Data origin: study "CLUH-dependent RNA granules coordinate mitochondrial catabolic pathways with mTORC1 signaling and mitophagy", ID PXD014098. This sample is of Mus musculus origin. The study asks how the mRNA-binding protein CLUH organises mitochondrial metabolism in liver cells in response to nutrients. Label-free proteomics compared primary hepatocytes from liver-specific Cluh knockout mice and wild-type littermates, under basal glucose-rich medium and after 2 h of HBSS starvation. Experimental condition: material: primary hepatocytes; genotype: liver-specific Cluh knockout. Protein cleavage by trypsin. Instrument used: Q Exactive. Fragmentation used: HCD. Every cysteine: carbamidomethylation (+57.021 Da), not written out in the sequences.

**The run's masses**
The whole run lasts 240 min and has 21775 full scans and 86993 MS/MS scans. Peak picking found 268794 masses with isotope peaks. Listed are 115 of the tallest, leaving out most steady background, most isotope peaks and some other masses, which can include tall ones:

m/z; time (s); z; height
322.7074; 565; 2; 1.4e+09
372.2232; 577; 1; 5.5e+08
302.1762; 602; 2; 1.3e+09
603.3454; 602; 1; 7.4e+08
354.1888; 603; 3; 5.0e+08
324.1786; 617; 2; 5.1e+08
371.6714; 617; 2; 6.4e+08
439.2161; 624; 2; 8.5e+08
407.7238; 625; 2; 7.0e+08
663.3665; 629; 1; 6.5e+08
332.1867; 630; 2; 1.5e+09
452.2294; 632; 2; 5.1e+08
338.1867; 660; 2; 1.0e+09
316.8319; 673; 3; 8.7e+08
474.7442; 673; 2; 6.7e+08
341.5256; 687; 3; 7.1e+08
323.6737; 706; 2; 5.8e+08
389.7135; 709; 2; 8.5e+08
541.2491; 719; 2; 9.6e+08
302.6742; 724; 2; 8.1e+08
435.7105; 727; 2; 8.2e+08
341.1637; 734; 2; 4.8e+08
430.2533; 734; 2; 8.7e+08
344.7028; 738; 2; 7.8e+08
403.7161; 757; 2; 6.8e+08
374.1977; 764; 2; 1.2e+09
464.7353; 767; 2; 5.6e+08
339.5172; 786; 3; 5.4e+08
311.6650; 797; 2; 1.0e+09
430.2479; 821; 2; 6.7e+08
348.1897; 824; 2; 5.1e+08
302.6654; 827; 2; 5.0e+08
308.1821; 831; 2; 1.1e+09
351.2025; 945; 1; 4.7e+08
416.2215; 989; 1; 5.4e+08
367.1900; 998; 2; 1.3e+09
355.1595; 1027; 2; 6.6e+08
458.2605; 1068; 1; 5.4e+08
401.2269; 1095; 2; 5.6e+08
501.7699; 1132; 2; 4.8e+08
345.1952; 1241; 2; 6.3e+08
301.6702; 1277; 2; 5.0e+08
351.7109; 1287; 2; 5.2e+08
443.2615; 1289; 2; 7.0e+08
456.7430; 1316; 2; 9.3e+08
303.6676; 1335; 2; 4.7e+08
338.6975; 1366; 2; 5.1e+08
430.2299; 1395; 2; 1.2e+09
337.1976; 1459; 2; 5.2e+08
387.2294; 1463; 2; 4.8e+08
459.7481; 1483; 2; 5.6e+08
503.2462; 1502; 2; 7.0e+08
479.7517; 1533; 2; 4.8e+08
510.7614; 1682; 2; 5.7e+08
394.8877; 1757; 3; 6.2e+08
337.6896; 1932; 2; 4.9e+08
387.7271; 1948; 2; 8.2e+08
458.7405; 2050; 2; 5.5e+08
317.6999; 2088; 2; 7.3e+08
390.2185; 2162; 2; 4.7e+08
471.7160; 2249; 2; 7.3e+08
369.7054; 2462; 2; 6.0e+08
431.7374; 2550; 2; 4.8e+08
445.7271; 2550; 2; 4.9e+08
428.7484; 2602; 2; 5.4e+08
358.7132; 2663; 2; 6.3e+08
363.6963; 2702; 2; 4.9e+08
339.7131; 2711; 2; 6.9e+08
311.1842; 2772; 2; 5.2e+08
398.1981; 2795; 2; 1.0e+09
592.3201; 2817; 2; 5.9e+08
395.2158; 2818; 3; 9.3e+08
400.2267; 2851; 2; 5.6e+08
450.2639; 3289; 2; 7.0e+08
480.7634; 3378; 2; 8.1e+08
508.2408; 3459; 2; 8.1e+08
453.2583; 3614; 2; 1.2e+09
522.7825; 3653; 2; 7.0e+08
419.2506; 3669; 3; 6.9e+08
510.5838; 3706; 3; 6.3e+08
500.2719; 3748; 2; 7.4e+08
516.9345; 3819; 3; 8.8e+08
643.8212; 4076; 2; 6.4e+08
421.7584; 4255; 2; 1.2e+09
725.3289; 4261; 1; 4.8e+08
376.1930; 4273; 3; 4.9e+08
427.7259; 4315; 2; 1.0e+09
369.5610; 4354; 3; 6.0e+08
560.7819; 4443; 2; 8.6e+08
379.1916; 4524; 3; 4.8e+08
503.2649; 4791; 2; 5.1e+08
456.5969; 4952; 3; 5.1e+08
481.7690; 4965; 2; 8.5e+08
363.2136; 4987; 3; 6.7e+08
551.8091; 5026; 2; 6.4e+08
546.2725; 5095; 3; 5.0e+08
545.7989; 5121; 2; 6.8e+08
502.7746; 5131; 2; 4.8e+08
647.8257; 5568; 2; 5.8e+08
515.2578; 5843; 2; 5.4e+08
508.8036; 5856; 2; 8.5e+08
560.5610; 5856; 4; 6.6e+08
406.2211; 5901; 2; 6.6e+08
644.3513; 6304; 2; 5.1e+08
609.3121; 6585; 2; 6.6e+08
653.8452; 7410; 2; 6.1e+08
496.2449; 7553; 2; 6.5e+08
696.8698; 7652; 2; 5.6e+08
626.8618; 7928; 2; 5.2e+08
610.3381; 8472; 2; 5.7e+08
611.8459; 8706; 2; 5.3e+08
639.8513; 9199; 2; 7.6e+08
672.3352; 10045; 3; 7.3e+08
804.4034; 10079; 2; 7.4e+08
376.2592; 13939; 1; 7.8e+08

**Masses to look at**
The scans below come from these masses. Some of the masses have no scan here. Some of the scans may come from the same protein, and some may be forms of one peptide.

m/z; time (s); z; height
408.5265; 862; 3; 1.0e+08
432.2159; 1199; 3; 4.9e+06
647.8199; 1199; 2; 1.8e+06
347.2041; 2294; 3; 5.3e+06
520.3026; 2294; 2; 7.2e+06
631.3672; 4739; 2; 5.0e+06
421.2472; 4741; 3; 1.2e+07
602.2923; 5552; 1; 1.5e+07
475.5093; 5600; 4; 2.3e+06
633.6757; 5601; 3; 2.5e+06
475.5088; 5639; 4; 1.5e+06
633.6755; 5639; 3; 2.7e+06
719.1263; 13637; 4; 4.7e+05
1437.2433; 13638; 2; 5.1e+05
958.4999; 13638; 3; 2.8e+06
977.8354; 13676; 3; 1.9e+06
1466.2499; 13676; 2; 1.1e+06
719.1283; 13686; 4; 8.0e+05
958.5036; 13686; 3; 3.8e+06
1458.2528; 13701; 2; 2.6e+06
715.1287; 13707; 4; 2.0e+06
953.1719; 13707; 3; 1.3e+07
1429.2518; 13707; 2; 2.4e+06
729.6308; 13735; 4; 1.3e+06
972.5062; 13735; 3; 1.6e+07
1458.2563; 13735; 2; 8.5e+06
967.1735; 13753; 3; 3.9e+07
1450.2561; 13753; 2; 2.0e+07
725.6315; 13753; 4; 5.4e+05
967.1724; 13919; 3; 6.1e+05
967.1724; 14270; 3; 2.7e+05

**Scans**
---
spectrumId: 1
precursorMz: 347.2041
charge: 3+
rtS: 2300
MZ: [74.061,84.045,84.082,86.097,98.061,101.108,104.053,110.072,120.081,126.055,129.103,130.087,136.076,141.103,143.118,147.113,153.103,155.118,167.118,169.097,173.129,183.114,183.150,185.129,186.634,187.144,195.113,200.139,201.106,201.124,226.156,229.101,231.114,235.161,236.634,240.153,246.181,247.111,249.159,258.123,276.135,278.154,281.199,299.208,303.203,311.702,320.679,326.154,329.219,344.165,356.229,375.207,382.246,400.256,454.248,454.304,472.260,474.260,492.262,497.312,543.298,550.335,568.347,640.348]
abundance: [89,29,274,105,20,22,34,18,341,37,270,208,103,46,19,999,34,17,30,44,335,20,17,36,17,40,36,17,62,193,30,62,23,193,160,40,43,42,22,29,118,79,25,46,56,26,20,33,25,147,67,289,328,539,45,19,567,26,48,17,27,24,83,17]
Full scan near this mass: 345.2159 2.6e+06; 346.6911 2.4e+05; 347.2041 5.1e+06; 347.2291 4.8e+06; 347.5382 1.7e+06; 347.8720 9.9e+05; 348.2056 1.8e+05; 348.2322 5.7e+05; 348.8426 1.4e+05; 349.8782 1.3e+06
Rank 1: KAVTPAPPMK (confidence 0.99)
Protein: NADH dehydrogenase [ubiquinone] 1 alpha subcomplex subunit 7 (Ndufa7, Q9Z1P6)
Ions assigned:
147.113 → y1
472.260 → y4
400.256 → b4
173.129 → internal VT-CO
382.246 → b4-H2O
375.207 → y3
84.082 → imm. K-NH3
129.103 → y1-H2O
130.087 → y1-NH3
201.124 → internal VT
236.634 → y4++
74.061 → y1++
568.347 → b6
278.154 → y2
229.101 → internal PM
201.106 → internal PM-CO
141.103 → b3-H2O++
299.208 → b3
454.248 → y4-H2O
169.097 → internal PA
240.153 → b5-H2O++
195.113 → internal PP
104.053 → imm. M
326.154 → internal PPM
167.118 → internal PP-CO
543.298 → y5
281.199 → b3-H2O
550.335 → b6-H2O
101.108 → a1
249.159 → b5++
183.114 → b2-NH3
320.679 → y6++
497.312 → b5
200.139 → b2
640.348 → y6

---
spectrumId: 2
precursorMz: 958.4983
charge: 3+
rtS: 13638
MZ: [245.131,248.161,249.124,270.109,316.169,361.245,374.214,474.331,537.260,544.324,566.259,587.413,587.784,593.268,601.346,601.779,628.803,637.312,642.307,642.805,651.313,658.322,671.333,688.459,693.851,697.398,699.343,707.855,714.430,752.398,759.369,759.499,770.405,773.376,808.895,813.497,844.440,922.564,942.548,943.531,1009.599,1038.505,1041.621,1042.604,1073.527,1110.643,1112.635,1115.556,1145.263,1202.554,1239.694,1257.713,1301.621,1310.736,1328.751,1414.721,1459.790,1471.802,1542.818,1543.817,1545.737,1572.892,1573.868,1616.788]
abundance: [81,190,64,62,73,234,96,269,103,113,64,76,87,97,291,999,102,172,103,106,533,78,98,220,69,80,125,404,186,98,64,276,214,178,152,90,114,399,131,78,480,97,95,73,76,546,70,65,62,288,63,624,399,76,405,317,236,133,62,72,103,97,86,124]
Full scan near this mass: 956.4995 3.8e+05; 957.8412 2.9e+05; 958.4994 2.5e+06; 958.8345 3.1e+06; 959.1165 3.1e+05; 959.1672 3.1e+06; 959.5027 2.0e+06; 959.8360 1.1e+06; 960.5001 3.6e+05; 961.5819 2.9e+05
Rank 1: ADLRQLM[Oxidation]DNEVLMAFTSYATIILTK (confidence 0.99)
Protein: Microsomal glutathione S-transferase 1 (Mgst1, Q91VS7)
Ions assigned:
601.779 → b10++
1257.713 → y11
1110.643 → y10
651.313 → b11++
1009.599 → y9
1328.751 → y12
707.855 → b12++
922.564 → y8
1301.621 → b11
1414.721 → b12
1202.554 → b10
759.499 → y7
474.331 → y4
1459.790 → y13
361.245 → y3
688.459 → y6
248.161 → y2
773.376 → b13++
808.895 → b14++
699.343 → b12-NH3++
1616.788 → b14
844.440 → b7
642.805 → b11-NH3++
537.260 → b9++
1545.737 → b13
642.307 → b11-H2O++
1572.892 → y14
593.268 → b10-NH3++
245.131 → internal LM
697.398 → b6
587.413 → y5
1310.736 → y12-H2O
316.169 → internal LMA
249.124 → internal FT
1239.694 → y11-H2O

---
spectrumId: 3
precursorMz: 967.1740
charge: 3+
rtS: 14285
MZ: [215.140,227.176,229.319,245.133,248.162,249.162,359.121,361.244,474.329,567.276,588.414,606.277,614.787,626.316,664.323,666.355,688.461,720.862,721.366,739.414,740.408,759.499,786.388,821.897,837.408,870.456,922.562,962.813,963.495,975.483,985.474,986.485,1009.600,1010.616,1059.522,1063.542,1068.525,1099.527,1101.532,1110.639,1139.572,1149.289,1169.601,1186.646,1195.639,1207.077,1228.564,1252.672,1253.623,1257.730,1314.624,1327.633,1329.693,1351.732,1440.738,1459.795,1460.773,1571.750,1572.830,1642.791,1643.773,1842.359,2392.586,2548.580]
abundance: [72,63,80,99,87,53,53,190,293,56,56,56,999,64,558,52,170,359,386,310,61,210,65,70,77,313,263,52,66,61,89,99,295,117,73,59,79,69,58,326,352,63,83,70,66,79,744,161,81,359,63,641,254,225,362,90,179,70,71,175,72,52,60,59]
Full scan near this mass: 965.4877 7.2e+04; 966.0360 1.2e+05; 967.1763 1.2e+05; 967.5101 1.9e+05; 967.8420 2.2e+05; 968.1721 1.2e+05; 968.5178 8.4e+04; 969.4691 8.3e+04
Compared with scan 2, this peptide measures about 26.03 Da heavier. The peaks in common include scan 2's y4, y6, y7, y8, y9, y10, y11 and y13. Shifted by that mass, divided by the ion's charge: that scan's b7 to 870.456, b10 to 1228.564, b10++ to 614.787, b11 to 1327.633, b11++ to 664.323.
Rank 1: [Acetyl]-ADLRQLMDNEVLMAFTSYATIILTK (confidence 0.99)
Protein: Microsomal glutathione S-transferase 1 (Mgst1, Q91VS7)
Ions assigned:
614.787 → b10++
1228.564 → b10
1327.633 → b11
664.323 → b11++
721.366 → b12++ M+1
1440.738 → b12
1257.730 → y11
720.862 → b12++
1110.639 → y10
870.456 → b7
739.414 → b6
1009.600 → y9
474.329 → y4
922.562 → y8
759.499 → y7
361.244 → y3
1642.791 → b14
688.461 → y6
245.133 → internal LM
986.485 → b8 M+1
1459.795 → y13
985.474 → b8
248.162 → y2
215.140 → internal TI
821.897 → b14++
1571.750 → b13
1099.527 → b9
786.388 → b13++
626.316 → b5
227.176 → internal II
606.277 → b10-NH3++
359.121 → internal DNE

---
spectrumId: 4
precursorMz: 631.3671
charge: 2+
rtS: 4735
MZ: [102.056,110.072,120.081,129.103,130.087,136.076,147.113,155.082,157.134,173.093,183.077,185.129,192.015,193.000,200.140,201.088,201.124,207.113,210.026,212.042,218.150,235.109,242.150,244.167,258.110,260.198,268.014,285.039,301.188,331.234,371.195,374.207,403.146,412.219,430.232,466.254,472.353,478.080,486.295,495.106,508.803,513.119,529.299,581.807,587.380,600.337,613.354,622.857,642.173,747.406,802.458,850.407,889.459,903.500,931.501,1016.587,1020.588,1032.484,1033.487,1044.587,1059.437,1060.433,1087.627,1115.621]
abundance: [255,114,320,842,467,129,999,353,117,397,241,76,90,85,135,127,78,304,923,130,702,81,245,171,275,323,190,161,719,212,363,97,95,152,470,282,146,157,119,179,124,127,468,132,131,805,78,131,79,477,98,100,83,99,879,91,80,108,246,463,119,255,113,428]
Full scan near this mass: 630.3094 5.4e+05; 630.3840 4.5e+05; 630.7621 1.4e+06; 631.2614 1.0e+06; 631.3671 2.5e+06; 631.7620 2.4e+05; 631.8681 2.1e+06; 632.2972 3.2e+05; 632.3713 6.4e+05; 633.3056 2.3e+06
Rank 1: LQLRYQEIAK (confidence 0.98)
Protein: NADH dehydrogenase [ubiquinone] 1 alpha subcomplex subunit 7 (Ndufa7, Q9Z1P6)
Ions assigned:
147.113 → y1
931.501 → b7
129.103 → y1-H2O
218.150 → y2
130.087 → y1-NH3
1044.587 → b8
1115.621 → b9
371.195 → internal QEI
466.254 → b7++
102.056 → imm. E
242.150 → b2
331.234 → y3
200.140 → y2-H2O
622.857 → p-NH3++
136.076 → imm. Y
1087.627 → a9
903.500 → a7
802.458 → b6
1016.587 → a8
1020.588 → y8
201.124 → y2-NH3

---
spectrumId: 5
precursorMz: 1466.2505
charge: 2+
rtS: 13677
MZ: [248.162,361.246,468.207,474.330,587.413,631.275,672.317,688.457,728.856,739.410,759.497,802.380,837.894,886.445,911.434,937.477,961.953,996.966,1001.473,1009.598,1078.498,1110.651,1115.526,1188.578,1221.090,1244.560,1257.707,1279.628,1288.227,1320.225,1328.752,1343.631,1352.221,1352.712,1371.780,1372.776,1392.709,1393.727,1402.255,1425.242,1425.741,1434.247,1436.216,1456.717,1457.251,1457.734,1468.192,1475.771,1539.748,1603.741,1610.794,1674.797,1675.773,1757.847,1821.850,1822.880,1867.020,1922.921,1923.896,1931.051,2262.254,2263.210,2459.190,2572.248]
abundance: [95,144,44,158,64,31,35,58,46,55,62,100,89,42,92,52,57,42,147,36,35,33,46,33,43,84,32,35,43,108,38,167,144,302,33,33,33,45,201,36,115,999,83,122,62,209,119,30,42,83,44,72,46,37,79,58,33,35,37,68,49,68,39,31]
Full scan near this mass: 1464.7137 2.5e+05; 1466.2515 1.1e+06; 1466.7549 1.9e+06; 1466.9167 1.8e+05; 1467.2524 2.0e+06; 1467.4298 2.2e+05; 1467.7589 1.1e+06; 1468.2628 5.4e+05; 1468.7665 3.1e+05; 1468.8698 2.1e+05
Relative to scan 3, this peptide measures about 31.99 Da heavier. The peaks in common include scan 3's y2, y3, y4, y6, y7, y9, y10 and y11. Shifted by that mass, divided by the ion's charge: scan 3's b13 to 1603.741, b13++ to 802.380, b14 to 1674.797, b14++ to 837.894.
Rank 1: [Acetyl]-ADLRQLM[Oxidation]DNEVLM[Oxidation]AFTSYATIILTK (confidence 0.99)
Protein: Microsomal glutathione S-transferase 1 (Mgst1, Q91VS7)
Ions assigned:
1434.247 → p-CH4SO++
1352.712 → y23++ M+1
1457.734 → p-NH3++
1343.631 → b11
474.330 → y4
1001.473 → b8
361.246 → y3
1352.221 → y23++
1456.717 → b12
802.380 → b13++
248.162 → y2
911.434 → b15++
837.894 → b14++
1244.560 → b10
1603.741 → b13
1821.850 → b15
1674.797 → b14
1931.051 → y17
587.413 → y5
759.497 → y7
1457.251 → p-H2O++
688.457 → y6
961.953 → b16++
739.410 → b6
937.477 → b8-CH4SO
1115.526 → b9
728.856 → b12++
1610.794 → b14-CH4SO
1221.090 → b21-NH3++
1539.748 → b13-CH4SO
996.966 → b17-NH3++
886.445 → b7
1328.752 → y12
1757.847 → b15-CH4SO
1009.598 → y9
1922.921 → b16
1279.628 → b11-CH4SO
1078.498 → b18-NH3++
1110.651 → y10
1867.020 → y17-CH4SO
1392.709 → b12-CH4SO
1257.707 → y11
1475.771 → y13

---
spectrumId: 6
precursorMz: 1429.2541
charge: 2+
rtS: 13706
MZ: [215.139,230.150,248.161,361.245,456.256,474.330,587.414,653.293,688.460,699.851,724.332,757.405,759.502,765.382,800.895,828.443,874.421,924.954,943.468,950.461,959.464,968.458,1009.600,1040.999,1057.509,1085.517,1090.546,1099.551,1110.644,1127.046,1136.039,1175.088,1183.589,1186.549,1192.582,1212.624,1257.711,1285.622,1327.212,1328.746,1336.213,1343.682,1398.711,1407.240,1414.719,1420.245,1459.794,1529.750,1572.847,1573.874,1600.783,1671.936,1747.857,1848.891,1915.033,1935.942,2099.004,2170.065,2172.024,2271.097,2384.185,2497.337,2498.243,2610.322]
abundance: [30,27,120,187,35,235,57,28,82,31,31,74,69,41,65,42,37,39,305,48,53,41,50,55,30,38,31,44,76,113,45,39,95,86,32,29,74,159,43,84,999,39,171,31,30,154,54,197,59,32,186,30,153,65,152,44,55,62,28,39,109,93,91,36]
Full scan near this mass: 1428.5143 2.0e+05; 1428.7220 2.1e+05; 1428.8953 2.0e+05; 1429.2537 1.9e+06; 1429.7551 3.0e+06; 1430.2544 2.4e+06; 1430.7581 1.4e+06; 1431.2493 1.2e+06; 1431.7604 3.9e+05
Against scan 2, the neutral mass is about 15.98 Da lighter. The peaks in common include that scan's y5, y6, y7, y9, y10, y11, y12 and y13. Moved by the same mass, divided by the ion's charge: that scan's b7 to 828.443, b10 to 1186.549, b11 to 1285.622, b12 to 1398.711, b12++ to 699.851.
Rank 1: ADLRQLMDNEVLMAFTSYATIILTK (confidence 0.99)
Protein: Microsomal glutathione S-transferase 1 (Mgst1, Q91VS7)
Ions assigned:
1336.213 → y23++
943.468 → b8
474.330 → y4
1529.750 → b13
361.245 → y3
1600.783 → b14
1398.711 → b12
1285.622 → b11
1420.245 → p-H2O++
1747.857 → b15
1915.033 → y17
248.161 → y2
1127.046 → b20-H2O++
2384.185 → b21
1183.589 → b21-H2O++
1186.549 → b10
1328.746 → y12
688.460 → y6
1110.644 → y10
1257.711 → y11
759.502 → y7
800.895 → b14++
1848.891 → b16
2170.065 → b19
1572.847 → y14
587.414 → y5
1040.999 → b18-H2O++
2099.004 → b18
1459.794 → y13
959.464 → b17-H2O++
1009.600 → y9
1136.039 → b20++
1935.942 → b17
1327.212 → y23-H2O++
828.443 → b7
765.382 → b13++
968.458 → b17++
924.954 → b16++
2271.097 → b20
1085.517 → b19++
874.421 → b15++
2610.322 → b23
456.256 → b4
1192.582 → b21++
699.851 → b12++
1057.509 → b9
1671.936 → y15
215.139 → internal TI
230.150 → y2-H2O

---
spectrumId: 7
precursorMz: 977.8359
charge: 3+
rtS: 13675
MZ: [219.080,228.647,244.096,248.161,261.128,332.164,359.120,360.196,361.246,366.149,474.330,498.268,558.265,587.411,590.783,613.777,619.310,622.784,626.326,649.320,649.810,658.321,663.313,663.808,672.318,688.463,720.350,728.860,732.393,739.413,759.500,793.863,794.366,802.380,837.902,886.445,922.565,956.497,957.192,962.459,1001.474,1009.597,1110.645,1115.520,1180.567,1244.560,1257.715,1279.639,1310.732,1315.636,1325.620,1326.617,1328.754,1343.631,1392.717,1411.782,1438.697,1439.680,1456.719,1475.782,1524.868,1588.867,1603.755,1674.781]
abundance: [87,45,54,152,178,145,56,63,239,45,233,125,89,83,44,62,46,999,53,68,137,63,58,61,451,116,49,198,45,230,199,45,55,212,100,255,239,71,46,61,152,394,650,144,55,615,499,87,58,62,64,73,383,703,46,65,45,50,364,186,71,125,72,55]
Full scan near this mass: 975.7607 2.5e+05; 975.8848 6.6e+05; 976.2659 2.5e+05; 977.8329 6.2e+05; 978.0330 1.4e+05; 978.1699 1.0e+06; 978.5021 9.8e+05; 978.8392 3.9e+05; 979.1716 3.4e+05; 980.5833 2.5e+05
Same neutral mass as scan 5, at another charge and at about the same time. The peaks in common include scan 5's y5, y6, y7, y9, y10, y11, y12 and y13.
Rank 1: [Acetyl]-ADLRQLM[Oxidation]DNEVLM[Oxidation]AFTSYATIILTK (confidence 0.99)
Protein: Microsomal glutathione S-transferase 1 (Mgst1, Q91VS7)
Ions assigned:
622.784 → b10++
1343.631 → b11
1110.645 → y10
1244.560 → b10
1257.715 → y11
672.318 → b11++
1009.597 → y9
1328.754 → y12
1456.719 → b12
886.445 → b7
922.565 → y8
361.246 → y3
474.330 → y4
739.413 → b6
802.380 → b13++
759.500 → y7
728.860 → b12++
1475.782 → y13
261.128 → internal LM[Oxidation]
248.161 → y2
1001.474 → b8
332.164 → internal LM[Oxidation]A
1115.520 → b9
498.268 → b4
1588.867 → y14
688.463 → y6
837.902 → b14++
558.265 → b9++
1279.639 → b11-CH4SO
219.080 → internal M[Oxidation]A
587.411 → y5
1326.617 → b11-NH3
1603.755 → b13
956.497 → p-CH4SO+++
1524.868 → y14-CH4SO
1411.782 → y13-CH4SO
1325.620 → b11-H2O
360.196 → internal VLM[Oxidation]
1315.636 → a11
613.777 → b10-H2O++
663.808 → b11-NH3++
663.313 → b11-H2O++
1310.732 → y12-H2O
359.120 → internal DNE
1674.781 → b14
794.366 → b13-NH3++ M+1
1180.567 → b10-CH4SO
244.096 → internal NE
626.326 → b5
1439.680 → b12-NH3
720.350 → b12-NH3++
1392.717 → b12-CH4SO
366.149 → internal M[Oxidation]AF
1438.697 → b12-H2O
793.863 → b13-NH3++

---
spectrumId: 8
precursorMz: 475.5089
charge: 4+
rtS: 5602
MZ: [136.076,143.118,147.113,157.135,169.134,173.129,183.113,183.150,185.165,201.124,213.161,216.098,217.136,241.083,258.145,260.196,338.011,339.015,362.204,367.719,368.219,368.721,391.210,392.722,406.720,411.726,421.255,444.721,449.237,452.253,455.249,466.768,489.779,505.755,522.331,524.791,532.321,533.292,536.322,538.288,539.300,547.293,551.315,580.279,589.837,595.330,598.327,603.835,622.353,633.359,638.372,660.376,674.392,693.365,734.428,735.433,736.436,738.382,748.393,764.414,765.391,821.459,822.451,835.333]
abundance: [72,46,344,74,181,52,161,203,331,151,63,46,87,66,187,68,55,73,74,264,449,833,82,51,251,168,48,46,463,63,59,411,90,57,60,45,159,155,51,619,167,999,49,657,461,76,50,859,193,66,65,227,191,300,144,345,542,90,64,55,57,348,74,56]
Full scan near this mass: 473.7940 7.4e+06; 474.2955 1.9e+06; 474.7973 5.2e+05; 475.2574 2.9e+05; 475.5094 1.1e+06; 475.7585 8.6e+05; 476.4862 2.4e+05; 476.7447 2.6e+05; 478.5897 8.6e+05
Rank 1: DGRREVVPPSIIMSSQK (confidence 0.99)
Protein: NADH dehydrogenase [ubiquinone] 1 alpha subcomplex subunit 7 (Ndufa7, Q9Z1P6)
Ions assigned:
547.293 → b10++
603.835 → b11++
580.279 → y5
538.288 → b10-H2O++
449.237 → y4
147.113 → y1
693.365 → y6
406.720 → b7++
660.376 → b12++
258.145 → y2-NH3
595.330 → y16+++
362.204 → y3
455.249 → b8++

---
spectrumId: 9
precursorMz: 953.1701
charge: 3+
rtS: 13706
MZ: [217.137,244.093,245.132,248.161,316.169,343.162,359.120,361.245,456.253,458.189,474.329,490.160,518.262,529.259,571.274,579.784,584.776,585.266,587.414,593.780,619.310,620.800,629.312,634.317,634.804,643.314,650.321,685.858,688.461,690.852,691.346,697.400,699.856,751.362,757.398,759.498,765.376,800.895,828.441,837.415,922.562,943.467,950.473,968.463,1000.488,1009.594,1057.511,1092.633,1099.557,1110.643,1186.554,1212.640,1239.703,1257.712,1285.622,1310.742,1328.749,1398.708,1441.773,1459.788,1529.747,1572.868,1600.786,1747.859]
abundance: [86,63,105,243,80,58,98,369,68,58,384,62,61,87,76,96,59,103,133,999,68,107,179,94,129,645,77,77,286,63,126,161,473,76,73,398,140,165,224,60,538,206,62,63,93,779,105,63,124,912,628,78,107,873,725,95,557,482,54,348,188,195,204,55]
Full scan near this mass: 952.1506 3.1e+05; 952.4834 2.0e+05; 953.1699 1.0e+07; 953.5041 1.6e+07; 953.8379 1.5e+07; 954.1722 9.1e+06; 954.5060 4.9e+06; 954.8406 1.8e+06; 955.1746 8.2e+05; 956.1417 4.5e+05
The same neutral mass as scan 6, at another charge and at about the same time. Recurring here: that scan's y6, y7, y9, y10, y11, y12, y13 and y14.
Rank 1: ADLRQLMDNEVLMAFTSYATIILTK (confidence 0.99)
Protein: Microsomal glutathione S-transferase 1 (Mgst1, Q91VS7)
Ions assigned:
593.780 → b10++
1110.643 → y10
1257.712 → y11
1009.594 → y9
1285.622 → b11
643.314 → b11++
1186.554 → b10
1328.749 → y12
922.562 → y8
1398.708 → b12
699.856 → b12++
759.498 → y7
474.329 → y4
361.245 → y3
1459.788 → y13
688.461 → y6
248.161 → y2
828.441 → b7
943.467 → b8
1600.786 → b14
1572.868 → y14
1529.747 → b13
800.895 → b14++
697.400 → b6
765.376 → b13++
587.414 → y5
634.804 → b11-NH3++
691.346 → b12-NH3++
1239.703 → y11-H2O
1057.511 → b9
245.132 → internal LM
585.266 → b10-NH3++
359.120 → internal DNE
1310.742 → y12-H2O
529.259 → b9++
217.137 → internal LM-CO
316.169 → internal LMA
456.253 → b4
1092.633 → y10-H2O
244.093 → internal NE
968.463 → b17++
690.852 → b12-H2O++
490.160 → internal MDNE
584.776 → b10-H2O++
458.189 → internal DNEV
343.162 → internal NEV
1747.859 → b15
1441.773 → y13-H2O

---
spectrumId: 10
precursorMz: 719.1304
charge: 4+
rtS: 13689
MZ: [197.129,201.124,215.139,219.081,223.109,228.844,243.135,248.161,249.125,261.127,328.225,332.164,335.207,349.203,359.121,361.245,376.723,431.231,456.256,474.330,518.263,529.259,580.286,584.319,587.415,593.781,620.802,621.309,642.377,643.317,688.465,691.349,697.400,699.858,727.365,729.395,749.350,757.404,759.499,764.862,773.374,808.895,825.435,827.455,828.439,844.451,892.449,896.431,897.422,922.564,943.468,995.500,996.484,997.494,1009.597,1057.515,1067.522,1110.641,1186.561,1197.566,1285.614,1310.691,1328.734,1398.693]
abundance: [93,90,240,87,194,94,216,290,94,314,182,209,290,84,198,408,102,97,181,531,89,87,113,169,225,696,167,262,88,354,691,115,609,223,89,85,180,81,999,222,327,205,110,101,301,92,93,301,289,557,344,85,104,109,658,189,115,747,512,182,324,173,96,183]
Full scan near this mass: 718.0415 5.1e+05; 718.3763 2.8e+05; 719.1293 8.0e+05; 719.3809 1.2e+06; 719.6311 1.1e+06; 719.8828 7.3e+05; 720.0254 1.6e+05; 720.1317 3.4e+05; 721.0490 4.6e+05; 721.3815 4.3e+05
Same neutral mass as scan 2, in a different charge state. A modification may sit on another residue here, which would move the fragments between the two sites. Shared peaks include scan 2's y4, y5, y6, y7, y8, y9, y10 and y12.
Rank 1: ADLRQLMDNEVLM[Oxidation]AFTSYATIILTK (confidence 0.90)
Protein: Microsomal glutathione S-transferase 1 (Mgst1, Q91VS7)
Ions assigned:
759.499 → y7
1110.641 → y10
593.781 → b10++
688.465 → y6
1009.597 → y9
697.400 → b6
922.564 → y8
474.330 → y4
1186.561 → b10
361.245 → y3
643.317 → b11++
943.468 → b8
773.374 → b13++
1285.614 → b11
261.127 → internal LM[Oxidation]
828.439 → b7
248.161 → y2
215.139 → internal TI
587.415 → y5
699.858 → b12++
764.862 → b13-NH3++
332.164 → internal LM[Oxidation]A
808.895 → b14++
359.121 → internal DNE
1057.515 → b9
1398.693 → b12
328.225 → internal TII
456.256 → b4
584.319 → b5
691.349 → b12-NH3++
431.231 → internal VLM[Oxidation]A
1328.734 → y12
249.125 → internal FT
197.129 → internal TI-H2O
529.259 → b9++
219.081 → internal M[Oxidation]A
729.395 → y13-H2O++
349.203 → b6++

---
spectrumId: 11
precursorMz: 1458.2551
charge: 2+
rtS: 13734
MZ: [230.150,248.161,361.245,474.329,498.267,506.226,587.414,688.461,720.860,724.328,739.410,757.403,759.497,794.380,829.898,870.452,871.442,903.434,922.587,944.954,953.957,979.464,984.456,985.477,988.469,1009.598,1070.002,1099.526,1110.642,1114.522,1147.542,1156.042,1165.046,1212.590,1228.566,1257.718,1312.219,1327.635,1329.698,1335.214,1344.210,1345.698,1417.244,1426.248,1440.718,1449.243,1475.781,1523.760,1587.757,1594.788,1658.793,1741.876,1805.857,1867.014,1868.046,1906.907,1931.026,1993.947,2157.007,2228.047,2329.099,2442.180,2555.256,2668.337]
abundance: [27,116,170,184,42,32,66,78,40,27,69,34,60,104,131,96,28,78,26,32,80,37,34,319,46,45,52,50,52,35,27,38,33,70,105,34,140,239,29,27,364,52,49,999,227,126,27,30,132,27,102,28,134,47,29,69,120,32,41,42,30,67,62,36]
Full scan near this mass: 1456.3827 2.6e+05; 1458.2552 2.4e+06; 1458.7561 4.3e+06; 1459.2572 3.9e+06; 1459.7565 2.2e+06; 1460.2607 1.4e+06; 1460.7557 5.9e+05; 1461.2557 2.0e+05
Relative to scan 7, this peptide measures about 15.99 Da lighter. The peaks in common include that scan's y4, y5, y6, y7, y9, y10, y11 and y13. Moved by the same mass: scan 7's b7 to 870.452, b8 to 985.477, b9 to 1099.526, b10 to 1228.566, b11 to 1327.635.
Rank 1: [Acetyl]-ADLRQLMDNEVLM[Oxidation]AFTSYATIILTK (confidence 0.99)
Protein: Microsomal glutathione S-transferase 1 (Mgst1, Q91VS7)
Ions assigned:
1426.248 → p-CH4SO++
1344.210 → y23++
985.477 → b8
1327.635 → b11
1440.718 → b12
474.329 → y4
361.245 → y3
1312.219 → y23-CH4SO++
1805.857 → b15
1587.757 → b13
829.898 → b14++
1449.243 → p-H2O++
1931.026 → y17
248.161 → y2
1228.566 → b10
794.380 → b13++
1658.793 → b14
870.452 → b7
953.957 → b16++
903.434 → b15++
688.461 → y6
1212.590 → b21-H2O++
1906.907 → b16
739.410 → b6
2442.180 → b21
587.414 → y5
2555.256 → b22
759.497 → y7
1110.642 → y10
1070.002 → b18-H2O++
1099.526 → b9
1867.014 → y17-CH4SO
988.469 → b17-H2O++
1009.598 → y9
2228.047 → b19
498.267 → b4
2157.007 → b18
720.860 → b12++
1156.042 → b20-H2O++
2668.337 → b23
1114.522 → b19++
1257.718 → y11
1165.046 → b20++
1993.947 → b17
944.954 → b16-H2O++
1523.760 → b13-CH4SO
2329.099 → b20
1594.788 → b14-CH4SO
1475.781 → y13
1335.214 → y23-H2O++
230.150 → y2-H2O

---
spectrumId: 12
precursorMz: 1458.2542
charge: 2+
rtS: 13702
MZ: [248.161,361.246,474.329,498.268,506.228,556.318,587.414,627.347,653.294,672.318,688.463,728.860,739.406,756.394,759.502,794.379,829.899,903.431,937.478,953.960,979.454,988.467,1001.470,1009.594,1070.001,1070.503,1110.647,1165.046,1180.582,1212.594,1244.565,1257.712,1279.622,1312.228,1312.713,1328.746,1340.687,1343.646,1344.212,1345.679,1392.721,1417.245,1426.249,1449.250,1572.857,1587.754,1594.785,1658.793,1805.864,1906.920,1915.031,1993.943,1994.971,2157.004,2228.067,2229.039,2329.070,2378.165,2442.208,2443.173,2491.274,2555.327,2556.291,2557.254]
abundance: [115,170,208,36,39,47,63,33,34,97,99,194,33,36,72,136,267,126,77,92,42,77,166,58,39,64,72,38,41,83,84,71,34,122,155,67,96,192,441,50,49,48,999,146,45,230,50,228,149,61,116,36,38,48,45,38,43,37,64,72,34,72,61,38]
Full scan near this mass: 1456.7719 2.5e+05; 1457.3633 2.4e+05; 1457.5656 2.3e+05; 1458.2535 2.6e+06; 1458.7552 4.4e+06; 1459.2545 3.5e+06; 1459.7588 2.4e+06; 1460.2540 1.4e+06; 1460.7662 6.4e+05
The same precursor as scan 11. A modification may sit on another residue here, which would move the fragments between the two sites. Recurring here: that scan's y4, y5, y6, y7, y9, y10, y11 and y23++.
Rank 1: [Acetyl]-ADLRQLM[Oxidation]DNEVLMAFTSYATIILTK (confidence 0.99)
Protein: Microsomal glutathione S-transferase 1 (Mgst1, Q91VS7)
Ions assigned:
1426.249 → p-CH4SO++
1344.212 → y23++
829.899 → b14++
1587.754 → b13
1658.793 → b14
474.329 → y4
728.860 → b12++
1343.646 → b11
361.246 → y3
1001.470 → b8
1805.864 → b15
1449.250 → p-H2O++
794.379 → b13++
903.431 → b15++
1915.031 → y17
248.161 → y2
688.463 → y6
953.960 → b16++
1244.565 → b10
1212.594 → b21-H2O++
937.478 → b8-CH4SO
988.467 → b17-H2O++
1110.647 → y10
759.502 → y7
1257.712 → y11
1328.746 → y12
1070.503 → b18-NH3++
587.414 → y5
1906.920 → b16
1009.594 → y9
1594.785 → b14-CH4SO
1392.721 → y24-H2O++
2157.004 → b18
1572.857 → y14
2228.067 → b19
2329.070 → b20
1070.001 → b18-H2O++
1165.046 → b20++
2378.165 → b21-CH4SO
1993.943 → b17
498.268 → b4
2491.274 → b22-CH4SO
739.406 → b6

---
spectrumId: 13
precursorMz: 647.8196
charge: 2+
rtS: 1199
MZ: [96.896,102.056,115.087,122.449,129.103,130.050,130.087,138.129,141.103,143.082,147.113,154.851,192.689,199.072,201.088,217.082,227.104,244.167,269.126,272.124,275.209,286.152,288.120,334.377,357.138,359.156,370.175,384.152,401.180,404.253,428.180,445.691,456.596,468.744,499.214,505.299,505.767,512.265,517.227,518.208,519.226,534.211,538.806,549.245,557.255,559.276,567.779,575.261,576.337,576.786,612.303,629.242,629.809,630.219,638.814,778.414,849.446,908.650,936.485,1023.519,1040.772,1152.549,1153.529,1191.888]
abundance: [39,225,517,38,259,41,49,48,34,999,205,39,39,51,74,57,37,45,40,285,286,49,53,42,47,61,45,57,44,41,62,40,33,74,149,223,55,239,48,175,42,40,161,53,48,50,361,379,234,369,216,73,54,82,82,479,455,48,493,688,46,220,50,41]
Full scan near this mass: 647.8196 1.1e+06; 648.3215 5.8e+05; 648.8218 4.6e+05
Rank 1: AAESSAMAATEKK (confidence 0.99)
Protein: NADH dehydrogenase [ubiquinone] 1 alpha subcomplex subunit 7 (Ndufa7, Q9Z1P6)
Ions assigned:
143.082 → b2
1023.519 → y10
115.087 → a2
936.485 → y9
778.414 → y7
849.446 → y8
576.786 → y11++
567.779 → y11-H2O++
275.209 → y2
272.124 → b3
129.103 → y1-H2O
512.265 → y10++
576.337 → y5
102.056 → imm. E
505.299 → y4
1152.549 → y11
612.303 → y12++
147.113 → y1
499.214 → b6-H2O
638.814 → p-H2O++
468.744 → y9++
201.088 → internal AE
428.180 → b5-H2O
359.156 → b4
217.082 → internal ES
288.120 → internal AES
199.072 → internal ES-H2O
130.087 → y1-NH3
517.227 → b6
404.253 → y3

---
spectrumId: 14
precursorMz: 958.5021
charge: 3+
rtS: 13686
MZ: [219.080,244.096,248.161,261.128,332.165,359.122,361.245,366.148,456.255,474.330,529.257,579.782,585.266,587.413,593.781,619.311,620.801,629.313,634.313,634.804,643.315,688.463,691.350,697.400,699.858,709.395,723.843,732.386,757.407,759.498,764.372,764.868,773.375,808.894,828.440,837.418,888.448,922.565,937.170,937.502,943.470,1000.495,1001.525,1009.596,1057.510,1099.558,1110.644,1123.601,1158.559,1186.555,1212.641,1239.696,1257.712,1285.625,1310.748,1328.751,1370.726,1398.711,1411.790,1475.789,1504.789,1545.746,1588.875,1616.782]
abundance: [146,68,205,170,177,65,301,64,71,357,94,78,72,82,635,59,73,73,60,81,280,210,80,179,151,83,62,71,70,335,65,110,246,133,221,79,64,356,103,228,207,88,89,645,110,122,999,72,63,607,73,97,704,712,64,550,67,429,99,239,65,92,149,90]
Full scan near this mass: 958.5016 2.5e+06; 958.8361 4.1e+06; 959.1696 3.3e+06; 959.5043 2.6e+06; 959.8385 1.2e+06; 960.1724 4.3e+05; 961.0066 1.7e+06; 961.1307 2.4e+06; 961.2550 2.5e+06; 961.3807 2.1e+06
Same neutral mass as scan 10, in a different charge state and at about the same time. The peaks in common include that scan's y4, y5, y6, y7, y8, y9, y10 and y12.
Rank 1: ADLRQLMDNEVLM[Oxidation]AFTSYATIILTK (confidence 0.99)
Protein: Microsomal glutathione S-transferase 1 (Mgst1, Q91VS7)
Ions assigned:
1110.644 → y10
1285.625 → b11
1257.712 → y11
1009.596 → y9
593.781 → b10++
1186.555 → b10
1328.751 → y12
1398.711 → b12
474.330 → y4
922.565 → y8
759.498 → y7
361.245 → y3
643.315 → b11++
773.375 → b13++
1475.789 → y13
937.502 → p-CH4SO+++ M+1
828.440 → b7
688.463 → y6
943.470 → b8
248.161 → y2
697.400 → b6
332.165 → internal LM[Oxidation]A
261.128 → internal LM[Oxidation]
699.858 → b12++
1588.875 → y14
219.080 → internal M[Oxidation]A
808.894 → b14++
764.868 → b13-NH3++
1057.510 → b9
937.170 → p-CH4SO+++
1411.790 → y13-CH4SO
1239.696 → y11-H2O
529.257 → b9++
1545.746 → b13
1616.782 → b14
587.413 → y5
634.804 → b11-NH3++
691.350 → b12-NH3++
585.266 → b10-NH3++
456.255 → b4
244.096 → internal NE
764.372 → b13-H2O++
359.122 → internal DNE
366.148 → internal M[Oxidation]AF
1310.748 → y12-H2O
1158.559 → a10
634.313 → b11-H2O++

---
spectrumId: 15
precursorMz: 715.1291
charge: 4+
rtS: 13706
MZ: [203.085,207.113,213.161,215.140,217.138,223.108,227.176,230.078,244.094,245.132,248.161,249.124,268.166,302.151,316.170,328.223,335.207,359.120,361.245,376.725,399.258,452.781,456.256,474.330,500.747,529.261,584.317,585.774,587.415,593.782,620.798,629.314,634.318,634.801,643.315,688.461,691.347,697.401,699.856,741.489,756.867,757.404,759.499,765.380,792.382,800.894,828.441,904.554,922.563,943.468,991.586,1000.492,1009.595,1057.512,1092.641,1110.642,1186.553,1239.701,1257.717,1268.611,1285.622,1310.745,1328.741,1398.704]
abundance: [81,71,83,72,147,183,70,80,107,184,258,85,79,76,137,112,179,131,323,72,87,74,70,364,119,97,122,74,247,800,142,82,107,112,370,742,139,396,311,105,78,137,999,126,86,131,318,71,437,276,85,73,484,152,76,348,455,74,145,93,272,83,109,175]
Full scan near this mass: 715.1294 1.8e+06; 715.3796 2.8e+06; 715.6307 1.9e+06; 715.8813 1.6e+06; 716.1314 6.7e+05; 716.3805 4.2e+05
Same neutral mass as scan 9, in a different charge state and at about the same time. Shared peaks include that scan's y5, y6, y7, y8, y9, y10, y11 and y12.
Rank 1: ADLRQLMDNEVLMAFTSYATIILTK (confidence 0.99)
Protein: Microsomal glutathione S-transferase 1 (Mgst1, Q91VS7)
Ions assigned:
759.499 → y7
593.782 → b10++
688.461 → y6
1009.595 → y9
1186.553 → b10
922.563 → y8
697.401 → b6
643.315 → b11++
474.330 → y4
1110.642 → y10
361.245 → y3
828.441 → b7
699.856 → b12++
943.468 → b8
1285.622 → b11
248.161 → y2
587.415 → y5
245.132 → internal LM
1398.704 → b12
1057.512 → b9
217.138 → internal LM-CO
1257.717 → y11
691.347 → b12-NH3++
316.170 → internal LMA
359.120 → internal DNE
800.894 → b14++
765.380 → b13++
584.317 → b5
634.801 → b11-NH3++
328.223 → internal TII
1328.741 → y12
244.094 → internal NE
741.489 → y7-H2O
529.261 → b9++
399.258 → internal ATII
792.382 → b14-NH3++
991.586 → y9-H2O
249.124 → internal FT
1310.745 → y12-H2O
213.161 → internal VL
203.085 → internal MA
230.078 → internal DN
756.867 → b13-NH3++
1092.641 → y10-H2O
1239.701 → y11-H2O
452.781 → y8-H2O++
215.140 → internal TI
904.554 → y8-H2O
456.256 → b4
227.176 → internal II

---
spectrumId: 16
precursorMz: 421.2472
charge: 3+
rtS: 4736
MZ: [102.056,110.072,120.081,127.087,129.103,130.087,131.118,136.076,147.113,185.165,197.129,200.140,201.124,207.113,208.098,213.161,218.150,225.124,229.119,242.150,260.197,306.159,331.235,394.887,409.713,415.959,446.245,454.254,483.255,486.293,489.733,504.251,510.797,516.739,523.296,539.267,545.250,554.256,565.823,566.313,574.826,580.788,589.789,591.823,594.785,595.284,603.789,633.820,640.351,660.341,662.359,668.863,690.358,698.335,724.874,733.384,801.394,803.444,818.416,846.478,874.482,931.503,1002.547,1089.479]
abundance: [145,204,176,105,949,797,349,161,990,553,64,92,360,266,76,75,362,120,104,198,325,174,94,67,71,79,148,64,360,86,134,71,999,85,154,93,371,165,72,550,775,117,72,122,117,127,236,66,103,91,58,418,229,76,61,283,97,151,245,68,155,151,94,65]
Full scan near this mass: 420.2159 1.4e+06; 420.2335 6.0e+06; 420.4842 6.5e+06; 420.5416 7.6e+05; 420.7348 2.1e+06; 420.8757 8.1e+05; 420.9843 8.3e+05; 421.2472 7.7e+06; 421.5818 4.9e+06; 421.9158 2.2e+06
Same neutral mass as scan 4, at another charge and at about the same time. Recurring here: that scan's b2, b7, y1, y2 and y3.
Rank 1: LQLRYQEIAK (confidence 0.99)
Protein: NADH dehydrogenase [ubiquinone] 1 alpha subcomplex subunit 7 (Ndufa7, Q9Z1P6)
Ions assigned:
510.797 → y8++
147.113 → y1
129.103 → y1-H2O
130.087 → y1-NH3
574.826 → y9++
566.313 → y9-NH3++
218.150 → y2
201.124 → y2-NH3
733.384 → y6-H2O
242.150 → b2
136.076 → imm. Y
931.503 → b7
102.056 → imm. E
225.124 → b2-NH3
331.235 → y3
200.140 → y2-H2O
565.823 → y9-H2O++
454.254 → y7++

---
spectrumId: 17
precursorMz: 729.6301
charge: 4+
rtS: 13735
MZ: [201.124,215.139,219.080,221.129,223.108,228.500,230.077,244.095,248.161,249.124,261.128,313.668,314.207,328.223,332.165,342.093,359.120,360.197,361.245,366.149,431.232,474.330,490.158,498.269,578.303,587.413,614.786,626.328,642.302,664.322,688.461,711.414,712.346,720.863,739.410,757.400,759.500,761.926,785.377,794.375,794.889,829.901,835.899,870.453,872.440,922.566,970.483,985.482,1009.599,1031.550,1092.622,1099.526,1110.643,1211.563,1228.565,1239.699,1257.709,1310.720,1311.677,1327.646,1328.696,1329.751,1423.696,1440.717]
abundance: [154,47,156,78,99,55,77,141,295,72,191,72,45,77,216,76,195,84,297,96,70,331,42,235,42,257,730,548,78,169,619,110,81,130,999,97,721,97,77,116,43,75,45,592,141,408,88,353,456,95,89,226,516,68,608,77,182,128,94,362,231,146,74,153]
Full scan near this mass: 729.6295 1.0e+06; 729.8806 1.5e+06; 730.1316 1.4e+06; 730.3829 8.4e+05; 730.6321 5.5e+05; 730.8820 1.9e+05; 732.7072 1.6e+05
The same neutral mass as scan 12, at another charge. A modification may sit on another residue here, which would move the fragments between the two sites. The peaks in common include that scan's y3, y4, y5, y6, y7, y9, y10 and y11.
Rank 1: [Acetyl]-ADLRQLMDNEVLM[Oxidation]AFTSYATIILTK (confidence 0.99)
Protein: Microsomal glutathione S-transferase 1 (Mgst1, Q91VS7)
Ions assigned:
739.410 → b6
614.786 → b10++
759.500 → y7
688.461 → y6
1228.565 → b10
870.453 → b7
626.328 → b5
1110.643 → y10
1009.599 → y9
922.566 → y8
1327.646 → b11
985.482 → b8
474.330 → y4
361.245 → y3
248.161 → y2
587.413 → y5
498.269 → b4
1099.526 → b9
332.165 → internal LM[Oxidation]A
359.120 → internal DNE
261.128 → internal LM[Oxidation]
1257.709 → y11
664.322 → b11++
219.080 → internal M[Oxidation]A
1440.717 → b12
244.095 → internal NE
720.863 → b12++
794.375 → b13++
711.414 → a6
366.149 → internal M[Oxidation]AF
360.197 → internal VLM[Oxidation]
712.346 → b12-NH3++
221.129 → internal FT-CO
230.077 → internal DN
1239.699 → y11-H2O
328.223 → internal TII
785.377 → b13-H2O++
829.901 → b14++
1423.696 → b12-NH3
249.124 → internal FT
313.668 → b5++
431.232 → internal VLM[Oxidation]A
215.139 → internal TI
490.158 → internal MDNE

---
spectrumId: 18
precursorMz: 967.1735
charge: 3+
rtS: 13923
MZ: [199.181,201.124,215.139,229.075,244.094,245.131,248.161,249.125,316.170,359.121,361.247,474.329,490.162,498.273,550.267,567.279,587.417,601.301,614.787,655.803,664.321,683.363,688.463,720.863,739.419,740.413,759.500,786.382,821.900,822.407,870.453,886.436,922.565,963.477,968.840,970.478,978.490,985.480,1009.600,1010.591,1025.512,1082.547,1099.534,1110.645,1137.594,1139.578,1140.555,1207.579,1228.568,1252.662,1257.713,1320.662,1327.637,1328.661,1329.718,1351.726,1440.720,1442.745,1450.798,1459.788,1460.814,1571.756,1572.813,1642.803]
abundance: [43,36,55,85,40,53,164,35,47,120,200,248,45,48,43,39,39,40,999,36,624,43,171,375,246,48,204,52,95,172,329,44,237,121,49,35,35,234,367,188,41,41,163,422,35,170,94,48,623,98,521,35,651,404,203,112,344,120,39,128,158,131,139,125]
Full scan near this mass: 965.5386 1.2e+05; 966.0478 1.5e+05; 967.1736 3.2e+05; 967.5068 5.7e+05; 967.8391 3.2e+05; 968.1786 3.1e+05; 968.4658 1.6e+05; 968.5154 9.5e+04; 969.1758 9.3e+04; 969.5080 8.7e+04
The same precursor as scan 3, but 6 min earlier. Shared peaks include scan 3's y4, y6, y7, y8, y9, y10, y11 and y13.
Rank 1: [Acetyl]-ADLRQLMDNEVLMAFTSYATIILTK (confidence 0.99)
Protein: Microsomal glutathione S-transferase 1 (Mgst1, Q91VS7)
Ions assigned:
614.787 → b10++
1327.637 → b11
664.321 → b11++
1228.568 → b10
1257.713 → y11
1110.645 → y10
720.863 → b12++
1009.600 → y9
1440.720 → b12
870.453 → b7
474.329 → y4
739.419 → b6
922.565 → y8
985.480 → b8
759.500 → y7
361.247 → y3
822.407 → b14++ M+1
688.463 → y6
248.161 → y2
1099.534 → b9
1571.756 → b13
1459.788 → y13
1642.803 → b14
359.121 → internal DNE
821.900 → b14++
215.139 → internal TI
245.131 → internal LM
786.382 → b13++
498.273 → b4
316.170 → internal LMA
490.162 → internal MDNE
886.436 → b15-H2O++
550.267 → b9++
244.094 → internal NE
587.417 → y5
655.803 → b11-NH3++
249.125 → internal FT
1137.594 → y20++

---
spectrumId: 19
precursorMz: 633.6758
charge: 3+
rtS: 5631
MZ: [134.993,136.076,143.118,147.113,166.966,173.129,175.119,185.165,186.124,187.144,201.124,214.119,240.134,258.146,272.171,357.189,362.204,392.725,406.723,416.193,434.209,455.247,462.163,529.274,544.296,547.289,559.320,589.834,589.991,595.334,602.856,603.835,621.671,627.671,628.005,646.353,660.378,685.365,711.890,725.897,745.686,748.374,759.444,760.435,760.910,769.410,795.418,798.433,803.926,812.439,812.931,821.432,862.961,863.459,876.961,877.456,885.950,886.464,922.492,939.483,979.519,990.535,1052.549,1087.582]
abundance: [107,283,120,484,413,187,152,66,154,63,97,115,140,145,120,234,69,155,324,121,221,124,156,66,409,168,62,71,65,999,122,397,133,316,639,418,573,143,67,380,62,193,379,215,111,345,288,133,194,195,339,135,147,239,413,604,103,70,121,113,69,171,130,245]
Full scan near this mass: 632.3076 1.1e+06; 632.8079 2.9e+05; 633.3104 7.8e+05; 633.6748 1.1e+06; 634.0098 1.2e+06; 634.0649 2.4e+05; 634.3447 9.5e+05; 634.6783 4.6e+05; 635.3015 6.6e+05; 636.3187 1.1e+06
The same neutral mass as scan 8, in a different charge state and at about the same time. Shared peaks include scan 8's b7++, b8++, b10++, b11++, b12++, y1, y3 and y16+++.
Rank 1: DGRREVVPPSIIMSSQK (confidence 0.99)
Protein: NADH dehydrogenase [ubiquinone] 1 alpha subcomplex subunit 7 (Ndufa7, Q9Z1P6)
Ions assigned:
595.334 → y16+++
628.005 → p-NH3+++
877.456 → b16++ M+1
660.378 → b12++
147.113 → y1
876.961 → b16++
544.296 → y10++
603.835 → b11++
725.897 → b13++
769.410 → b14++
812.931 → b15++
406.723 → b7++
627.671 → p-H2O+++
795.418 → b7-NH3
1087.582 → y10
357.189 → b6++
812.439 → b7
803.926 → b15-H2O++
173.129 → internal SI-CO
990.535 → y9
547.289 → b10++
258.146 → y2-NH3
455.247 → b8++
201.124 → internal SI
362.204 → y3

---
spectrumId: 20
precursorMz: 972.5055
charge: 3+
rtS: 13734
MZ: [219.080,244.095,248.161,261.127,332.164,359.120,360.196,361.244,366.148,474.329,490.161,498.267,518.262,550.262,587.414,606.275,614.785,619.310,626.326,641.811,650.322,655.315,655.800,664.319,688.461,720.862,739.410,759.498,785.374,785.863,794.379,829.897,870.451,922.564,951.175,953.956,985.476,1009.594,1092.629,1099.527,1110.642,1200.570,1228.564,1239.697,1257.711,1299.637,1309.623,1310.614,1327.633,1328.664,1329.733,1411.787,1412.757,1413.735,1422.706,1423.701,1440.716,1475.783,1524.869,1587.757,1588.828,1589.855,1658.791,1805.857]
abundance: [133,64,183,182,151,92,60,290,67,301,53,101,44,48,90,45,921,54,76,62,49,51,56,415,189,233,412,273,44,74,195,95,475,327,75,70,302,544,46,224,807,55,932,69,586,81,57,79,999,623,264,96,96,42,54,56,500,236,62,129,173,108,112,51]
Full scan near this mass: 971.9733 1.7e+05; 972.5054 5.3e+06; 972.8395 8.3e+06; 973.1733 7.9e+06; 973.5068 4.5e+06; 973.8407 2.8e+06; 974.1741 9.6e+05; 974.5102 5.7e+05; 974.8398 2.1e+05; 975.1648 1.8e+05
The same neutral mass as scan 12, at another charge. A modification may sit on another residue here, which would move the fragments between the two sites. Shared peaks include that scan's y3, y4, y5, y6, y7, y9, y10 and y11.
Rank 1: [Acetyl]-ADLRQLMDNEVLM[Oxidation]AFTSYATIILTK (confidence 0.99)
Protein: Microsomal glutathione S-transferase 1 (Mgst1, Q91VS7)
Ions assigned:
1327.633 → b11
1228.564 → b10
614.785 → b10++
1110.642 → y10
1257.711 → y11
1009.594 → y9
1440.716 → b12
870.451 → b7
664.319 → b11++
739.410 → b6
922.564 → y8
985.476 → b8
474.329 → y4
361.244 → y3
759.498 → y7
1475.783 → y13
720.862 → b12++
1099.527 → b9
794.379 → b13++
688.461 → y6
248.161 → y2
261.127 → internal LM[Oxidation]
332.164 → internal LM[Oxidation]A
219.080 → internal M[Oxidation]A
1587.757 → b13
1658.791 → b14
498.267 → b4
1411.787 → y13-CH4SO
829.897 → b14++
359.120 → internal DNE
587.414 → y5
1299.637 → a11
1310.614 → b11-NH3
626.326 → b5
951.175 → p-CH4SO+++
785.863 → b13-NH3++
953.956 → b16++
1239.697 → y11-H2O
366.148 → internal M[Oxidation]AF
244.095 → internal NE
1524.869 → y14-CH4SO
360.196 → internal VLM[Oxidation]
1309.623 → b11-H2O
1423.701 → b12-NH3
655.800 → b11-NH3++
1200.570 → a10
1422.706 → b12-H2O
490.161 → internal MDNE
1805.857 → b15
655.315 → b11-H2O++
550.262 → b9++
1092.629 → y10-H2O
606.275 → b10-NH3++
785.374 → b13-H2O++

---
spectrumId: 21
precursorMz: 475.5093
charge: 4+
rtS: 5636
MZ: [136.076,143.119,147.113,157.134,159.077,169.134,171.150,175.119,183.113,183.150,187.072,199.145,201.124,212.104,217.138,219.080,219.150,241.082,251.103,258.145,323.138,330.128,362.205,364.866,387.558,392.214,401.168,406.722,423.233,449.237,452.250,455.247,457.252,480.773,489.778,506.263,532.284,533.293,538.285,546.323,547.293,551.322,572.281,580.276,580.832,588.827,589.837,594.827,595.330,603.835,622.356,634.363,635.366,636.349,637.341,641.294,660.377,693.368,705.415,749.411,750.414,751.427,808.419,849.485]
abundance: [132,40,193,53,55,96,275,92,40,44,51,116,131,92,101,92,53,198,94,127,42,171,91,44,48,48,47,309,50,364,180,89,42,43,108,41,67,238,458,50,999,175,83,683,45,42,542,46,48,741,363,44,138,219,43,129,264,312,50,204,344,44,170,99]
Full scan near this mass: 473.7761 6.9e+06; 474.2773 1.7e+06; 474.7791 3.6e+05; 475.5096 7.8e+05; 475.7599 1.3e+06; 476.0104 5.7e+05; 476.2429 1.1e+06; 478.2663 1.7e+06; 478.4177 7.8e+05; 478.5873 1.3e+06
Same precursor as scan 8. Recurring here: scan 8's b11++, b12++, y1, y3, y4, y5, y6 and y16+++.
Rank 1: DGRREVVPPSIIMSSQK (confidence 0.99)
Protein: NADH dehydrogenase [ubiquinone] 1 alpha subcomplex subunit 7 (Ndufa7, Q9Z1P6)
Ions assigned:
547.293 → b10++
603.835 → b11++
580.276 → y5
538.285 → b10-H2O++
449.237 → y4
693.368 → y6
406.722 → b7++
171.150 → internal VV-CO
660.377 → b12++
147.113 → y1
201.124 → internal SI
258.145 → y2-NH3
199.145 → internal VV
219.080 → internal MS
362.205 → y3
455.247 → b8++
595.330 → y16+++
594.827 → b11-H2O++
634.363 → y12-H2O++
183.113 → internal SI-H2O

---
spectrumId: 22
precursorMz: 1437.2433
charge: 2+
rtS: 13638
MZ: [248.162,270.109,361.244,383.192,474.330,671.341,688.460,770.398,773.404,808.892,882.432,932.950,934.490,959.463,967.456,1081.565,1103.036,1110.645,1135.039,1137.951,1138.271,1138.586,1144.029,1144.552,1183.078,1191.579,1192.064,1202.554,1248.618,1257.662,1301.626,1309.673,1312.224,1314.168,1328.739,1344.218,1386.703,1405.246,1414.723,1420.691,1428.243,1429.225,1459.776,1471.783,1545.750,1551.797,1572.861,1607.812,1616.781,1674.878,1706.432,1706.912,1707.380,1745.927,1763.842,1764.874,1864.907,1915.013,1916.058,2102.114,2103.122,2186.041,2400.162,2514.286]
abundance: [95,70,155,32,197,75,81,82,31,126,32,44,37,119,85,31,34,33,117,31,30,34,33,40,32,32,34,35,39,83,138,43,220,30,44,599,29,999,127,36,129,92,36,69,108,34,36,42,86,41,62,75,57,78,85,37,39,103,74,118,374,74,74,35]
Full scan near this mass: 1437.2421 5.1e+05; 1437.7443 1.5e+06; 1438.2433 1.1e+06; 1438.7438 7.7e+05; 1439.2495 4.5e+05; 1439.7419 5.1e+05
The same neutral mass as scan 2, at another charge and at about the same time. The peaks in common include that scan's y2, y3, y4, y6, y10, y12, y13 and y14.
Rank 1: ADLRQLM[Oxidation]DNEVLMAFTSYATIILTK (confidence 0.99)
Protein: Microsomal glutathione S-transferase 1 (Mgst1, Q91VS7)
Ions assigned:
1405.246 → p-CH4SO++
1344.218 → y23++
474.330 → y4
361.244 → y3
1301.626 → b11
1428.243 → p-H2O++
1414.723 → b12
808.892 → b14++
959.463 → b8
1135.039 → b20-H2O++
1545.750 → b13
1915.013 → y17
248.162 → y2
1616.781 → b14
1763.842 → b15
967.456 → b17-H2O++
688.460 → y6
2400.162 → b21
2186.041 → b19
1328.739 → y12
932.950 → b16++
1248.618 → b22-NH3++
1864.907 → b16
1459.776 → y13
1572.861 → y14
1202.554 → b10
1192.064 → b21-NH3++
1144.029 → b20++
1110.645 → y10
882.432 → b15++
1191.579 → b21-H2O++
1386.703 → a12

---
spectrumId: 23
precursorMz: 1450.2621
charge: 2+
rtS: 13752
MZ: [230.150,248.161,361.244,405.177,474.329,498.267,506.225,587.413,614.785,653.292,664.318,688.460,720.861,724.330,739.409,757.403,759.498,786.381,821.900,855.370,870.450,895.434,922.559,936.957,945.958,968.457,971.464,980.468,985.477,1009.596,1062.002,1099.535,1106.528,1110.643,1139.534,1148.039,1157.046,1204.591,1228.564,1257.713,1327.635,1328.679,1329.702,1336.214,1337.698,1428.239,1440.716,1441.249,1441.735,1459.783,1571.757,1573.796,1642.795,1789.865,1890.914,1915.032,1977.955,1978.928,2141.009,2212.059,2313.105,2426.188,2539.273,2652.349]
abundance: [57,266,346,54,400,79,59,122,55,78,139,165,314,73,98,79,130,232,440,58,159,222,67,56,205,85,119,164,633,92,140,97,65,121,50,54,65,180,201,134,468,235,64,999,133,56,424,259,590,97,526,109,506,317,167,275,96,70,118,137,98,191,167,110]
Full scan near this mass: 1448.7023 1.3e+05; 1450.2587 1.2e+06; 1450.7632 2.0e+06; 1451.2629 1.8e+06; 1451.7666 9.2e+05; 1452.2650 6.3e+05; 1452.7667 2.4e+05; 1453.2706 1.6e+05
The same neutral mass as scan 3, at another charge, but 9 min earlier. Recurring here: that scan's y4, y6, y7, y8, y9, y10, y11 and y13.
Rank 1: [Acetyl]-ADLRQLMDNEVLMAFTSYATIILTK (confidence 0.90)
Protein: Microsomal glutathione S-transferase 1 (Mgst1, Q91VS7)
Ions assigned:
1336.214 → y23++
985.477 → b8
1441.735 → p-NH3++
1571.757 → b13
1642.795 → b14
1327.635 → b11
821.900 → b14++
1440.716 → b12
474.329 → y4
361.244 → y3
1789.865 → b15
720.861 → b12++
1915.032 → y17
248.161 → y2
1441.249 → p-H2O++
786.381 → b13++
895.434 → b15++
945.958 → b16++
1228.564 → b10
2426.188 → b21
1204.591 → b21-H2O++
1890.914 → b16
2539.273 → b22
688.460 → y6
980.468 → b17-H2O++
870.450 → b7
1062.002 → b18-H2O++
2212.059 → b19
1257.713 → y11
759.498 → y7
587.413 → y5
1110.643 → y10
2141.009 → b18
2652.349 → b23
739.409 → b6
2313.105 → b20
1459.783 → y13
1977.955 → b17
1009.596 → y9
968.457 → b8-NH3
498.267 → b4
922.559 → y8
1106.528 → b19++
1157.046 → b20++
230.150 → y2-H2O
936.957 → b16-H2O++
1148.039 → b20-H2O++

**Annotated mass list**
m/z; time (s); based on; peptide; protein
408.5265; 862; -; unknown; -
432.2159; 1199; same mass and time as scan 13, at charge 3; AAESSAMAATEKK; Ndufa7
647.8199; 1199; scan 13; AAESSAMAATEKK; Ndufa7
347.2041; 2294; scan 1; KAVTPAPPMK; Ndufa7
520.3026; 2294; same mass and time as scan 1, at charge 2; KAVTPAPPMK; Ndufa7
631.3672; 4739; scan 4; LQLRYQEIAK; Ndufa7
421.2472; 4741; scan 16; LQLRYQEIAK; Ndufa7
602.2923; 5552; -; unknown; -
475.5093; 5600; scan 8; DGRREVVPPSIIMSSQK; Ndufa7
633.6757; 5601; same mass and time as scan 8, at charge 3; DGRREVVPPSIIMSSQK; Ndufa7
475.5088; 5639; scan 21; DGRREVVPPSIIMSSQK; Ndufa7
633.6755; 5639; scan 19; DGRREVVPPSIIMSSQK; Ndufa7
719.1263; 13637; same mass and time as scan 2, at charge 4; ADLRQLM[Oxidation]DNEVLMAFTSYATIILTK; Mgst1
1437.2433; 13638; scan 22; ADLRQLM[Oxidation]DNEVLMAFTSYATIILTK; Mgst1
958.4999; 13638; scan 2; ADLRQLM[Oxidation]DNEVLMAFTSYATIILTK; Mgst1
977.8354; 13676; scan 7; [Acetyl]-ADLRQLM[Oxidation]DNEVLM[Oxidation]AFTSYATIILTK; Mgst1
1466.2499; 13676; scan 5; [Acetyl]-ADLRQLM[Oxidation]DNEVLM[Oxidation]AFTSYATIILTK; Mgst1
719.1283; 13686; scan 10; ADLRQLMDNEVLM[Oxidation]AFTSYATIILTK; Mgst1
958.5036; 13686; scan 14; ADLRQLMDNEVLM[Oxidation]AFTSYATIILTK; Mgst1
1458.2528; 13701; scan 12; [Acetyl]-ADLRQLM[Oxidation]DNEVLMAFTSYATIILTK; Mgst1
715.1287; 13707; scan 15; ADLRQLMDNEVLMAFTSYATIILTK; Mgst1
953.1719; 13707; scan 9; ADLRQLMDNEVLMAFTSYATIILTK; Mgst1
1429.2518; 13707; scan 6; ADLRQLMDNEVLMAFTSYATIILTK; Mgst1
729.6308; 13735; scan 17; [Acetyl]-ADLRQLMDNEVLM[Oxidation]AFTSYATIILTK; Mgst1
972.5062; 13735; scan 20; [Acetyl]-ADLRQLMDNEVLM[Oxidation]AFTSYATIILTK; Mgst1
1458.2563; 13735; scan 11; [Acetyl]-ADLRQLMDNEVLM[Oxidation]AFTSYATIILTK; Mgst1
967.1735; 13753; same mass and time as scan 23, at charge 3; [Acetyl]-ADLRQLMDNEVLMAFTSYATIILTK; Mgst1
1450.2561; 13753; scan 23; [Acetyl]-ADLRQLMDNEVLMAFTSYATIILTK; Mgst1
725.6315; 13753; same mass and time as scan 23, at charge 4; [Acetyl]-ADLRQLMDNEVLMAFTSYATIILTK; Mgst1
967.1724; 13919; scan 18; [Acetyl]-ADLRQLMDNEVLMAFTSYATIILTK; Mgst1
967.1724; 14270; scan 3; [Acetyl]-ADLRQLMDNEVLMAFTSYATIILTK; Mgst1

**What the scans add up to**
- Scans 1, 4, 8, 13, 16, 19 and 21: 4 peptides of NADH dehydrogenase [ubiquinone] 1 alpha subcomplex subunit 7 (Ndufa7, Q9Z1P6). These scans cover residues 24-33, 58-74 and 81-102 of its 113 residues.